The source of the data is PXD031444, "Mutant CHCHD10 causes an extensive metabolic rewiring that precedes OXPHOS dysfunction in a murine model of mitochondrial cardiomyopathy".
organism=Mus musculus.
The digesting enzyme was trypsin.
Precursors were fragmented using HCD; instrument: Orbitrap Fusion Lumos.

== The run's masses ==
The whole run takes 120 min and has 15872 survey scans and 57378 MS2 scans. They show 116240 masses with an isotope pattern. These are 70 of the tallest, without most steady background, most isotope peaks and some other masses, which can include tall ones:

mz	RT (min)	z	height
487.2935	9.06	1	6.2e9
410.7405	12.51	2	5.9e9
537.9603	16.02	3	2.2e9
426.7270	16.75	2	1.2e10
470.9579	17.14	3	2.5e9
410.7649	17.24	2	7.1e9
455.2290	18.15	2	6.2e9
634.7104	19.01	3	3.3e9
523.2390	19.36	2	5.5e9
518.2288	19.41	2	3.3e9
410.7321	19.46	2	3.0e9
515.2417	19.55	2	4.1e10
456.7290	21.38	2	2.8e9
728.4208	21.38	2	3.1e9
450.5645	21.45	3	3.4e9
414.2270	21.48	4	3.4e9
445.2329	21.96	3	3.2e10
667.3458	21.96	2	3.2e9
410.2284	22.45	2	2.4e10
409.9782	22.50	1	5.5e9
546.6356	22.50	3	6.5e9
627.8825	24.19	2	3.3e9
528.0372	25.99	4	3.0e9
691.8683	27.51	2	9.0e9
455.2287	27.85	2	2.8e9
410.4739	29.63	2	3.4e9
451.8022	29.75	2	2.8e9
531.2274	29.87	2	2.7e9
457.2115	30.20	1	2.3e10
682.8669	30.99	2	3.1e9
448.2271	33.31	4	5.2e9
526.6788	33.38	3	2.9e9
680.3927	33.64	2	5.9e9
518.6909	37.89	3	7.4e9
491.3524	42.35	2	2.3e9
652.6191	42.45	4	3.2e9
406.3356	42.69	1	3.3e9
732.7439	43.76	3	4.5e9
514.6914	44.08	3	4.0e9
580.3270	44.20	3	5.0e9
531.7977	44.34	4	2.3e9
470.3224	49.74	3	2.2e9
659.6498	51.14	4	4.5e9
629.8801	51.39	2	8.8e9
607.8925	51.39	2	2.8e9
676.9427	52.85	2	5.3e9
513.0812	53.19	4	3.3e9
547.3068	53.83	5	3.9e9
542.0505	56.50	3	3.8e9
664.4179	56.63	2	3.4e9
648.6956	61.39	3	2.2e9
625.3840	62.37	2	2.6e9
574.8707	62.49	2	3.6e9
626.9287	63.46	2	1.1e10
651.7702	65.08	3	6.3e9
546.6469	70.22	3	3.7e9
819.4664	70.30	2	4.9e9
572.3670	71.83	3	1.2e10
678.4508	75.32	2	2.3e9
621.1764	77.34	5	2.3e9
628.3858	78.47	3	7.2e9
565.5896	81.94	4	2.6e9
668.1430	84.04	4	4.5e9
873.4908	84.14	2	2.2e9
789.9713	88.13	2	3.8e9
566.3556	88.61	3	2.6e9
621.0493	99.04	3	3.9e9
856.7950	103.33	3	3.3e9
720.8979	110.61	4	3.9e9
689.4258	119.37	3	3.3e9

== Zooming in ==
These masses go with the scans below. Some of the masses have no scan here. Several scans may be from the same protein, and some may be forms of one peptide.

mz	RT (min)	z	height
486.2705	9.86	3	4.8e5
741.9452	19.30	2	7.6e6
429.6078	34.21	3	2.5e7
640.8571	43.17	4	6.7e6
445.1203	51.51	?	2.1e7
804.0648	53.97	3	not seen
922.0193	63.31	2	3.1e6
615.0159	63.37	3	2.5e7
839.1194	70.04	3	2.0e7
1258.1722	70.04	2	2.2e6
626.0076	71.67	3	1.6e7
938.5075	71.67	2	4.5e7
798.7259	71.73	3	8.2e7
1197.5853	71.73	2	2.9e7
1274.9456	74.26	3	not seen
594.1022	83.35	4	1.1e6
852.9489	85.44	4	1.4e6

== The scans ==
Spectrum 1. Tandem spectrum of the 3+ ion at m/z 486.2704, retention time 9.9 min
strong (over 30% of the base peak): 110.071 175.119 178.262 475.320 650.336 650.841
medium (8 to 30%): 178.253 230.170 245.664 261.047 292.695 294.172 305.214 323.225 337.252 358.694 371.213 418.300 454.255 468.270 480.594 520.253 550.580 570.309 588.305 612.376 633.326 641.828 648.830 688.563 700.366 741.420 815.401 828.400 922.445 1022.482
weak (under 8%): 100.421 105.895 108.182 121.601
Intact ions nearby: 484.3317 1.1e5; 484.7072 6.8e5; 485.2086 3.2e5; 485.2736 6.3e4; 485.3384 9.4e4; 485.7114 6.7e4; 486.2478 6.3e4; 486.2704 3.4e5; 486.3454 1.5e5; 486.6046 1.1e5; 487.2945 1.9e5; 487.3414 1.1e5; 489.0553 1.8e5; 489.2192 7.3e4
Top hit: (tmtpro)-LGHEEQQRR
Match probability: 99%
Runners-up: n/a
Assignments:
175.119: y1
294.172: y4²⁺
358.694: y5²⁺
520.253: y8²⁺
418.300: b1
475.320: b2
612.376: b3
741.420: b4
371.213: b4²⁺
570.309: y4-NH3
828.400: y6-NH3
1022.482: y8-NH3
633.326: b8-NH3²⁺
480.594: parent-NH3³⁺
110.071: immonium H
305.214: whole tag

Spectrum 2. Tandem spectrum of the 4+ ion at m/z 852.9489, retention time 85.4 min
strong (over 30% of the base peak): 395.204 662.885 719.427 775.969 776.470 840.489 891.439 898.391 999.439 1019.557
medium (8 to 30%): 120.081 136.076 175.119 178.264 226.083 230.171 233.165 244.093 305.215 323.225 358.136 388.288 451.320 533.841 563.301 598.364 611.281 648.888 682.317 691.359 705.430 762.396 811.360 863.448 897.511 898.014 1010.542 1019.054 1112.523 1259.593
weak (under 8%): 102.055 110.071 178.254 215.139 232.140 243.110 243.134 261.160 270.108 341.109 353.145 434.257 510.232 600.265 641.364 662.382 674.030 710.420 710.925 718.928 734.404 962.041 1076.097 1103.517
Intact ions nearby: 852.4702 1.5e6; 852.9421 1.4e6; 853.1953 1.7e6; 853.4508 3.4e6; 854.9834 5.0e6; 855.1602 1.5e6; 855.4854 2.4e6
Top hit: (tmtpro)-K(tmtpro)LSEEEILENQDLFLTSEATDYGR
Match probability: 99%
Runners-up: n/a
Assignments:
175.119: y1
232.140: y2
395.204: y3
510.232: y4
611.281: y5
682.317: y6
811.360: y7
898.391: y8
999.439: y9
1112.523: y10
1259.593: y11
533.841: b4²⁺
598.364: b5²⁺
662.885: b6²⁺
719.427: b7²⁺
775.969: b8²⁺
840.489: b9²⁺
897.511: b10²⁺
1019.054: b12²⁺
710.420: b7-H2O²⁺
1010.542: b12-NH3²⁺
215.139: int(LT)
226.083: int(EN-H2O)
233.165: int(LF-CO)
243.110: int(NQ)
243.134: int(EI)
244.093: int(EN)
261.160: int(LF)
358.136: int(NQD)
102.055: immonium E
120.081: immonium F
136.076: immonium Y
305.215: whole tag
710.925: b7-H2O²⁺ isotope
776.470: b8²⁺ isotope
898.014: b10²⁺ isotope
1019.557: b12²⁺ isotope

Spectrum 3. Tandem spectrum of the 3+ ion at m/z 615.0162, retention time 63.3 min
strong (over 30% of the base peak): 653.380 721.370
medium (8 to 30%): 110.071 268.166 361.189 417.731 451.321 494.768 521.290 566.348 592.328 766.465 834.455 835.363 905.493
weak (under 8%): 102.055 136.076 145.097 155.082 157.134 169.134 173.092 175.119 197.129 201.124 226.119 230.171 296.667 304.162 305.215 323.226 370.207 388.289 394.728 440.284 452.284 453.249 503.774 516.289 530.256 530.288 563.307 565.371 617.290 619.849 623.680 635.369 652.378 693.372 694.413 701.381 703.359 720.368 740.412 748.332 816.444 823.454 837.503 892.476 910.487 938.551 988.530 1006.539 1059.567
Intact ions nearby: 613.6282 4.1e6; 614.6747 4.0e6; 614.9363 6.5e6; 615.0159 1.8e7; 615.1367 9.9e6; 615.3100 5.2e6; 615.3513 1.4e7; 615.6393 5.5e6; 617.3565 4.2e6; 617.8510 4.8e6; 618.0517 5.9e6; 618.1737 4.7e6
Top hit: (tmtpro)-SEAELATALSDK(tmtpro)
Match probability: 99%
Runners-up: n/a
Assignments:
451.321: y1
566.348: y2
653.380: y3
766.465: y4
837.503: y5
938.551: y6
521.290: b2
592.328: b3
721.370: b4
834.455: b5
905.493: b6
1006.539: b7
635.369: y3-H2O
703.359: b4-H2O
816.444: b5-H2O
988.530: b7-H2O
1059.567: b8-H2O
693.372: a4
145.097: int(AT-CO)
155.082: int(AT-H2O)
173.092: int(AT)
201.124: int(LS)
102.055: immonium E
305.215: whole tag

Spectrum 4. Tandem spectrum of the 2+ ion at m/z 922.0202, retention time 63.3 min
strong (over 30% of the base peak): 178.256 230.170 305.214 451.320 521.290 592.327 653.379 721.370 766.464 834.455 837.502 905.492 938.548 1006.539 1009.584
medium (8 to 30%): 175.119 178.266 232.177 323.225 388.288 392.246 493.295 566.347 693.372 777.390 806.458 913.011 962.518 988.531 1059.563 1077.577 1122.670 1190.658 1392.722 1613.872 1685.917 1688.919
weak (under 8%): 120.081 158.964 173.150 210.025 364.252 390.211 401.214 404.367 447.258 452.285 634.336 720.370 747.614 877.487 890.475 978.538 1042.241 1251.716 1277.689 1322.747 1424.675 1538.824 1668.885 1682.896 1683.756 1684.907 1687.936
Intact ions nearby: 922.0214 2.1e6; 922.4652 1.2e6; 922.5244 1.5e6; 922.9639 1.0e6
The same neutral mass as scan 3, at another charge and at about the same time. Recurring here: scan 3's b6, b7, y1, y2, y3, y4, y5 and y6.
Top hit: (tmtpro)-SEAELATALSDK(tmtpro)
Match probability: 99%
Runners-up: n/a
Assignments:
451.320: y1
566.347: y2
653.379: y3
766.464: y4
837.502: y5
938.548: y6
1009.584: y7
1122.670: y8
1251.716: y9
1322.747: y10
392.246: b1
521.290: b2
592.327: b3
721.370: b4
834.455: b5
905.492: b6
1006.539: b7
1077.577: b8
1190.658: b9
1277.689: b10
1392.722: b11
988.531: b7-H2O
1059.563: b8-H2O
364.252: a1
493.295: a2
693.372: a4
806.458: a5
978.538: a7
913.011: parent-H2O²⁺
305.214: whole tag

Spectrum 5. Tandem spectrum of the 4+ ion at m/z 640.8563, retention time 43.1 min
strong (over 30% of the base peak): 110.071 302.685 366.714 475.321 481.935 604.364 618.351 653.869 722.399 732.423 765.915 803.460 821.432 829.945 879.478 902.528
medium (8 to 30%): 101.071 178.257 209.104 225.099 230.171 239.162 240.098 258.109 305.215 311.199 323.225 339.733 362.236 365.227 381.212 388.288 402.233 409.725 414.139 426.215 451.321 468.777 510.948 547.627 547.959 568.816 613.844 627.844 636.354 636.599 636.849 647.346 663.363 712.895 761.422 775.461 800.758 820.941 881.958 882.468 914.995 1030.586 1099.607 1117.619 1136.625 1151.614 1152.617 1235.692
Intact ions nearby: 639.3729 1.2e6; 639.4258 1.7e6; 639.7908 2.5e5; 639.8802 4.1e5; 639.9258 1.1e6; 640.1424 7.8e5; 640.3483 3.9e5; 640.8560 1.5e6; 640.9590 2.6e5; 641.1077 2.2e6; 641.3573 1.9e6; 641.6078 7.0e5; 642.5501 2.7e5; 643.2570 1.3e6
Top hit: (tmtpro)-GIEQAVQSHAVAEEEARK(tmtpro)
Match probability: 99%
Runners-up: n/a
Assignments:
451.321: y1
339.733: y3²⁺
468.777: y5²⁺
1136.625: y7
568.816: y7²⁺
1235.692: y8
618.351: y8²⁺
653.869: y9²⁺
722.399: y10²⁺
481.935: y10³⁺
765.915: y11²⁺
510.948: y11³⁺
829.945: y12²⁺
879.478: y13²⁺
914.995: y14²⁺
362.236: b1
475.321: b2
604.364: b3
732.423: b4
803.460: b5
902.528: b6
1030.586: b7
1117.619: b8
627.844: b9²⁺
663.363: b10²⁺
712.895: b11²⁺
820.941: y12-H2O²⁺
821.432: y12-NH3²⁺
1099.607: b8-H2O
775.461: a5
636.354: parent-H2O⁴⁺
636.599: parent-NH3⁴⁺
209.104: int(HA)
225.099: int(SH)
240.098: int(EQ-H2O)
258.109: int(EQ)
101.071: immonium Q
110.071: immonium H
305.215: whole tag
636.849: parent-NH3⁴⁺ isotope

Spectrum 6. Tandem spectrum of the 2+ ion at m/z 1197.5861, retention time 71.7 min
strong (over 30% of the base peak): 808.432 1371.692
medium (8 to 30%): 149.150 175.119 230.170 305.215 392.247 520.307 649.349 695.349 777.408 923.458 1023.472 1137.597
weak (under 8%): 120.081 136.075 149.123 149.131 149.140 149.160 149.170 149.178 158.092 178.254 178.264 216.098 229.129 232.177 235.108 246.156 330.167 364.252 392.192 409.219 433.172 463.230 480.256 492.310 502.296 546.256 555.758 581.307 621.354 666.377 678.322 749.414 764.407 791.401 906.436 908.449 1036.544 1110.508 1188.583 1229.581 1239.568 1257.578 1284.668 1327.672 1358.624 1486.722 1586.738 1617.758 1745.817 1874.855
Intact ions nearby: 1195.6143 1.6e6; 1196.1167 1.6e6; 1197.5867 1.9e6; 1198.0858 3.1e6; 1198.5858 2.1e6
Top hit: (tmtpro)-SQEQMDSFTLDINTAYAR
Match probability: 99%
Runners-up: n/a
Assignments:
175.119: y1
246.156: y2
409.219: y3
480.256: y4
581.307: y5
695.349: y6
808.432: y7
923.458: y8
1036.544: y9
1137.597: y10
1284.668: y11
1371.692: y12
1486.722: y13
1617.758: y14
1745.817: y15
1874.855: y16
392.247: b1
520.307: b2
649.349: b3
777.408: b4
908.449: b5
1023.472: b6
1110.508: b7
1257.578: b8
1358.624: b9
1586.738: b11
158.092: y1-NH3
229.129: y2-NH3
392.192: y3-NH3
463.230: y4-NH3
678.322: y6-NH3
791.401: y7-NH3
906.436: y8-NH3
502.296: b2-H2O
1239.568: b8-H2O
364.252: a1
492.310: a2
621.354: a3
749.414: a4
1229.581: a8
1188.583: parent-H2O²⁺
216.098: int(NT)
235.108: int(SF)
330.167: int(TLD)
120.081: immonium F
136.075: immonium Y
305.215: whole tag

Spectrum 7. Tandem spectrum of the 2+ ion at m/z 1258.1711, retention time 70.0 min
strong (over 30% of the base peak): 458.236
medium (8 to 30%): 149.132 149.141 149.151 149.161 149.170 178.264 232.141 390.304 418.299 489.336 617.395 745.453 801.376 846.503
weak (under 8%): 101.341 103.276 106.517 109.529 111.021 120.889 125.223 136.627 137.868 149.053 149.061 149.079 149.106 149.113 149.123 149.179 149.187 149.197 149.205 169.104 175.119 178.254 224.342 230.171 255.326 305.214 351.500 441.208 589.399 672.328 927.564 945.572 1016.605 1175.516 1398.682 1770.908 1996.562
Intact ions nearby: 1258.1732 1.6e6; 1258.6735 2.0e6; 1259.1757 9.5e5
Top hit: (tmtpro)-LAQQTVATGVVNIDEVDPEGR
Match probability: 99%
Runners-up: n/a
Assignments:
175.119: y1
232.141: y2
458.236: y4
672.328: y6
801.376: y7
1398.682: y13
1770.908: y17
418.299: b1
489.336: b2
617.395: b3
745.453: b4
846.503: b5
945.572: b6
1016.605: b7
441.208: y4-NH3
927.564: b6-H2O
390.304: a1
589.399: a3
305.214: whole tag

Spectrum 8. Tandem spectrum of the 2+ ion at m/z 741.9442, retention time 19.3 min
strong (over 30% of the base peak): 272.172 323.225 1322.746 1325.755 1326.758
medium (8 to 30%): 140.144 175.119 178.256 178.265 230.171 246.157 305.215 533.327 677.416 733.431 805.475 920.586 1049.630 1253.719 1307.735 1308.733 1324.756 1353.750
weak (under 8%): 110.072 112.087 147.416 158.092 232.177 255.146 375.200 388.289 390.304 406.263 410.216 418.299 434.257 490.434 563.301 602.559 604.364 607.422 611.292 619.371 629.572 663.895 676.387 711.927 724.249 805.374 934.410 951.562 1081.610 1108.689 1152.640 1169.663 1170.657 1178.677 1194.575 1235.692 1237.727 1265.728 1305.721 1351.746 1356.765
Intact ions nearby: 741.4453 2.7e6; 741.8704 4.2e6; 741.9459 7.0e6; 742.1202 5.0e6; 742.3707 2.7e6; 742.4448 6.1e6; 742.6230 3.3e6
Top hit: (tmtpro)-EELK(tmtpro)EAR
Match probability: 98%
Runners-up: n/a
Assignments:
175.119: y1
246.157: y2
375.200: y3
920.586: y5
1049.630: y6
434.257: b1
563.301: b2
676.387: b3
1108.689: b4
1237.727: b5
619.371: b5²⁺
158.092: y1-NH3
406.263: a1
733.431: parent-NH3²⁺
112.087: immonium R-NH3
305.215: whole tag

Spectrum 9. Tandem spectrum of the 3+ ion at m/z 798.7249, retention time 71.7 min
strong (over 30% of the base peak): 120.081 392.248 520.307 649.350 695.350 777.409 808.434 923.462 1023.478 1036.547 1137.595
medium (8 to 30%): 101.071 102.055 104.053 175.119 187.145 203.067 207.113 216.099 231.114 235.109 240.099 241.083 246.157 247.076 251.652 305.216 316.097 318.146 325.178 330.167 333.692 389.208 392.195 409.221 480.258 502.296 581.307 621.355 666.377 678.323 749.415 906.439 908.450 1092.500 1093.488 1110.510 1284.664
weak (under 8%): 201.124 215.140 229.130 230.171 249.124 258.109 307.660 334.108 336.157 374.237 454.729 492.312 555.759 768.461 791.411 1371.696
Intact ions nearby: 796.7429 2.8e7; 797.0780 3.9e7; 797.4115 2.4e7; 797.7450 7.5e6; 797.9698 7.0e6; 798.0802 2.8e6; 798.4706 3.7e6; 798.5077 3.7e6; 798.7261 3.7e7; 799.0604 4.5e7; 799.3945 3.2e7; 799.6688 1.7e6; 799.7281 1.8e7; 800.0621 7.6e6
The same neutral mass as scan 6, in a different charge state and at about the same time. Shared peaks include that scan's y5, y6, y7, y8, y9, y10, y11 and y12.
Top hit: (tmtpro)-SQEQMDSFTLDINTAYAR
Match probability: 99%
Runners-up: n/a
Assignments:
175.119: y1
246.157: y2
409.221: y3
480.258: y4
581.307: y5
695.350: y6
808.434: y7
923.462: y8
1036.547: y9
1137.595: y10
1284.664: y11
1371.696: y12
392.248: b1
520.307: b2
649.350: b3
777.409: b4
908.450: b5
1023.478: b6
1110.510: b7
229.130: y2-NH3
392.195: y3-NH3
678.323: y6-NH3
791.411: y7-NH3
906.439: y8-NH3
502.296: b2-H2O
1092.500: b7-H2O
1093.488: b7-NH3
492.312: a2
621.355: a3
749.415: a4
187.145: int(TL-CO)
203.067: int(DS)
207.113: int(SF-CO)
215.140: int(TL)
216.099: int(NT)
231.114: int(FT-H2O)
235.109: int(SF)
240.099: int(QE-H2O)
247.076: int(MD)
249.124: int(FT)
258.109: int(QE)
316.097: int(MDS-H2O)
318.146: int(SFT-H2O)
330.167: int(TLD)
334.108: int(MDS)
336.157: int(SFT)
101.071: immonium Q
102.055: immonium E
104.053: immonium M
120.081: immonium F
305.216: whole tag

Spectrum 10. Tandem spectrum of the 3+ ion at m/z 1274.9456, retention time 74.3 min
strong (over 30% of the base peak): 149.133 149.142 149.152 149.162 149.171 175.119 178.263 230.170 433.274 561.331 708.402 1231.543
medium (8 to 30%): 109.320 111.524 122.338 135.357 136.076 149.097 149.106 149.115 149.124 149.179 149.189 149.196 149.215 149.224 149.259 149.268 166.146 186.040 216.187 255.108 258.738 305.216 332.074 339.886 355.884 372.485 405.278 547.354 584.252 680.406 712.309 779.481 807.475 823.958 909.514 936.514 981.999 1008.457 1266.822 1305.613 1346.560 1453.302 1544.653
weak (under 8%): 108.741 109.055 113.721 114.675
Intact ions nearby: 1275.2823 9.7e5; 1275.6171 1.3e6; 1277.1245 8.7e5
Top hit: (tmtpro)-QQFVEYDK(tmtpro)NSDGAVTWDEYNIQMYDR
Match probability: 90%
Runners-up: n/a
Assignments:
175.119: y1
584.252: y4
712.309: y5
1231.543: y9
1346.560: y10
433.274: b1
561.331: b2
708.402: b3
807.475: b4
936.514: b5
823.958: b8²⁺
981.999: b11²⁺
405.278: a1
680.406: a3
136.076: immonium Y
305.216: whole tag

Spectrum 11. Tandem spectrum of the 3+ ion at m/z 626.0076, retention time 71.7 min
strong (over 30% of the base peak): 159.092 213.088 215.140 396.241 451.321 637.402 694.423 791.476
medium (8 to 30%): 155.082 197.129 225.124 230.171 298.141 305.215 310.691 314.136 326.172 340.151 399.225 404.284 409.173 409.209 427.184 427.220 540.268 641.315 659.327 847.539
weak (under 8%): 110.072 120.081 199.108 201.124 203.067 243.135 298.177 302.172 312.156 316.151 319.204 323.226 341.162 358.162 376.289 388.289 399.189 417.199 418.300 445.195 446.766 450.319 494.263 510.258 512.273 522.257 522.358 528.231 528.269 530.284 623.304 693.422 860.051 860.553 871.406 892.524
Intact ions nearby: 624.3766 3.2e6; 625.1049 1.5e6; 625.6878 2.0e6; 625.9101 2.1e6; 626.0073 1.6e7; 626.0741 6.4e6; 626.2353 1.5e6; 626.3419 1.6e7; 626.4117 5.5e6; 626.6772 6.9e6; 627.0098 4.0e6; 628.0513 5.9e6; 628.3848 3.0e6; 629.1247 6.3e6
Top hit: ELDSITPDITPGWK(tmtpro)
Match probability: 99%
Runners-up: n/a
Assignments:
451.321: y1
637.402: y2
319.204: y2²⁺
694.423: y3
791.476: y4
396.241: y4²⁺
892.524: y5
446.766: y5²⁺
243.135: b2
358.162: b3
445.195: b4
659.327: b6
871.406: b8
310.691: y2-NH3²⁺
225.124: b2-H2O
340.151: b3-H2O
427.184: b4-H2O
540.268: b5-H2O
641.315: b6-H2O
215.140: a2
417.199: a4
155.082: int(PG)
199.108: int(TP)
201.124: int(SI)
203.067: int(DS)
213.088: int(PD)
298.141: int(LDS-H2O)
302.172: int(SIT)
314.136: int(TPD)
316.151: int(LDS)
326.172: int(PDI)
341.162: int(PGW)
399.225: int(SITP)
427.220: int(ITPD)
159.092: immonium W
305.215: whole tag

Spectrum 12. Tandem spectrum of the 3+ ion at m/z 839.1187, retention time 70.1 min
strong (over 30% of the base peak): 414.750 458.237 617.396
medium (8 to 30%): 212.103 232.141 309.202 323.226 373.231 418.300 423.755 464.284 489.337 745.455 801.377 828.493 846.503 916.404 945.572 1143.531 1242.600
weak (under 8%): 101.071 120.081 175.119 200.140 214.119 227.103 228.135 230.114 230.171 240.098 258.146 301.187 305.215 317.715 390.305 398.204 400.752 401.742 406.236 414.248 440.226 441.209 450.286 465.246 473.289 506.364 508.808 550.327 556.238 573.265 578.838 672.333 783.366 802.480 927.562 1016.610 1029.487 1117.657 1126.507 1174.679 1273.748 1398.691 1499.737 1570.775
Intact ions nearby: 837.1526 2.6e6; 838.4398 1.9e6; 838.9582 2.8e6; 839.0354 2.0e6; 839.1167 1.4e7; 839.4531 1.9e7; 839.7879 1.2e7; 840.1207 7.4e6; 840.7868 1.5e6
Same neutral mass as scan 7, in a different charge state and at about the same time. Recurring here: that scan's b6, b7, y1, y2, y4, y6, y7 and y13.
Top hit: (tmtpro)-LAQQTVATGVVNIDEVDPEGR
Match probability: 99%
Runners-up: n/a
Assignments:
175.119: y1
232.141: y2
458.237: y4
573.265: y5
672.333: y6
801.377: y7
916.404: y8
1029.487: y9
1143.531: y10
1242.600: y11
1398.691: y13
1499.737: y14
1570.775: y15
418.300: b1
489.337: b2
617.396: b3
745.455: b4
846.503: b5
945.572: b6
1016.610: b7
1117.657: b8
1174.679: b9
1273.748: b10
440.226: y4-H2O
441.209: y4-NH3
556.238: y5-NH3
783.366: y7-H2O
1126.507: y10-NH3
828.493: b5-H2O
927.562: b6-H2O
390.305: a1
200.140: int(NI-CO)
212.103: int(QT-H2O)
214.119: int(VN)
227.103: int(PE)
228.135: int(NI)
230.114: int(QT)
258.146: int(TGV)
101.071: immonium Q
305.215: whole tag

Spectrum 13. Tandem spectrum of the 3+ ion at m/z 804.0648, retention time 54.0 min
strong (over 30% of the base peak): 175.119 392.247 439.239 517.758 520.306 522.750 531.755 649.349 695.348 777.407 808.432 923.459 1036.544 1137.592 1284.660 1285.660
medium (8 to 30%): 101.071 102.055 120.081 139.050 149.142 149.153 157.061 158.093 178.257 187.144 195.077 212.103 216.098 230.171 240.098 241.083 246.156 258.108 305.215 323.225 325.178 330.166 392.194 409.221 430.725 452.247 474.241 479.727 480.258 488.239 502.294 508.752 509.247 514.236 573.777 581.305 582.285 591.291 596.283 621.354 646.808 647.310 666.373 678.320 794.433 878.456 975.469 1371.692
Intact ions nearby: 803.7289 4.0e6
Against scan 6, this peptide measures about 16.01 Da heavier. The peaks in common include scan 6's y5, y6, y7, y8, y9, y10, y11 and y12.
Top hit: (tmtpro)-SQEQM(ox)DSFTLDINTAYAR
Match probability: 90%
Runners-up: n/a
Assignments:
175.119: y1
246.156: y2
409.221: y3
480.258: y4
581.305: y5
695.348: y6
808.432: y7
923.459: y8
1036.544: y9
1137.592: y10
1284.660: y11
1371.692: y12
392.247: b1
520.306: b2
649.349: b3
777.407: b4
158.093: y1-NH3
392.194: y3-NH3
678.320: y6-NH3
502.294: b2-H2O
975.469: b6-CH4SO
621.354: a3
216.098: int(NT)
240.098: int(QE-H2O)
258.108: int(QE)
330.166: int(TLD)
101.071: immonium Q
102.055: immonium E
120.081: immonium F
305.215: whole tag
1285.660: y11 isotope

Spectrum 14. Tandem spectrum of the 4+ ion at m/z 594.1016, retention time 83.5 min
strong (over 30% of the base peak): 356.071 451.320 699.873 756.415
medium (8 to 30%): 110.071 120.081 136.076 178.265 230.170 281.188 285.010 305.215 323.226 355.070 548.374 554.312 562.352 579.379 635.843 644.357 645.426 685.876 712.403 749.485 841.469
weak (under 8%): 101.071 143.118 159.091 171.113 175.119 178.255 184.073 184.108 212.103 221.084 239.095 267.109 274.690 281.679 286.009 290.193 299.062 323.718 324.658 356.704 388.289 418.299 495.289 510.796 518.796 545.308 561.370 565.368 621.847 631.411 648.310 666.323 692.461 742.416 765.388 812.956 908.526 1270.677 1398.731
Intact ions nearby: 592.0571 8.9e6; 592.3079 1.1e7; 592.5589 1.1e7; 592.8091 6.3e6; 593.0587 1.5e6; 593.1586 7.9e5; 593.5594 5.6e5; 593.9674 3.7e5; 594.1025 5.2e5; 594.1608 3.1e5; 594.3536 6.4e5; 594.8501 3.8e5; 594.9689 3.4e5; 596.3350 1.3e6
Top hit: (tmtpro)-MRVESLSYQLLGLQK(tmtpro)
Match probability: 99%
Runners-up: n/a
Assignments:
451.320: y1
579.379: y2
290.193: y2²⁺
692.461: y3
749.485: y4
510.796: b6²⁺
554.312: b7²⁺
1270.677: b8
635.843: b8²⁺
1398.731: b9
699.873: b9²⁺
756.415: b10²⁺
812.956: b11²⁺
841.469: b12²⁺
561.370: y2-H2O
562.352: y2-NH3
281.679: y2-NH3²⁺
545.308: b7-H2O²⁺
143.118: int(LG-CO)
171.113: int(LG)
101.071: immonium Q
136.076: immonium Y
305.215: whole tag

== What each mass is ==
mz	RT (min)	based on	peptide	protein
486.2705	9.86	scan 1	(tmtpro)-LGHEEQQRR	Rcn2
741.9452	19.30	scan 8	(tmtpro)-EELK(tmtpro)EAR	Lmnb2 (or a close relative)
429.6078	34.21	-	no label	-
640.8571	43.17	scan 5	(tmtpro)-GIEQAVQSHAVAEEEARK(tmtpro)	Immt
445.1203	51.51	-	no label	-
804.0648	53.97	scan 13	(tmtpro)-SQEQM(ox)DSFTLDINTAYAR	Immt
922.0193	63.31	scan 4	(tmtpro)-SEAELATALSDK(tmtpro)	Lmnb2
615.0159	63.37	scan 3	(tmtpro)-SEAELATALSDK(tmtpro)	Lmnb2
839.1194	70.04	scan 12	(tmtpro)-LAQQTVATGVVNIDEVDPEGR	Lmnb2
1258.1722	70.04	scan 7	(tmtpro)-LAQQTVATGVVNIDEVDPEGR	Lmnb2
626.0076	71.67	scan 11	ELDSITPDITPGWK(tmtpro)	Immt
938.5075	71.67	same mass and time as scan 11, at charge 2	ELDSITPDITPGWK(tmtpro)	Immt
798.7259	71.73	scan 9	(tmtpro)-SQEQMDSFTLDINTAYAR	Immt
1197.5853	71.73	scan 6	(tmtpro)-SQEQMDSFTLDINTAYAR	Immt
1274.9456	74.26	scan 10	(tmtpro)-QQFVEYDK(tmtpro)NSDGAVTWDEYNIQMYDR	Rcn2
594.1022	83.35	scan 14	(tmtpro)-MRVESLSYQLLGLQK(tmtpro)	Lmnb2
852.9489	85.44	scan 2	(tmtpro)-K(tmtpro)LSEEEILENQDLFLTSEATDYGR	Rcn2

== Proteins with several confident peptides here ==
- Scans 1, 2 and 10: 3 peptides of Reticulocalbin-2 (Rcn2, Q8BP92). These scans cover residues 60-68, 107-132 and 285-308 of its 320 residues.
- Scans 3, 4, 7, 8, 12 and 14: 4 peptides of Lamin-B2 (Lmnb2, P21619). These scans cover residues 137-148, 283-304 and 440-460 of its 596 residues. 1 of the peptides could also come from a close relative.
- Scans 5, 6, 9, 11 and 13: 3 peptides of MICOS complex subunit Mic60 (Immt, Q8CAQ8). These scans cover residues 371-384, 527-544 and 547-564 of its 757 residues.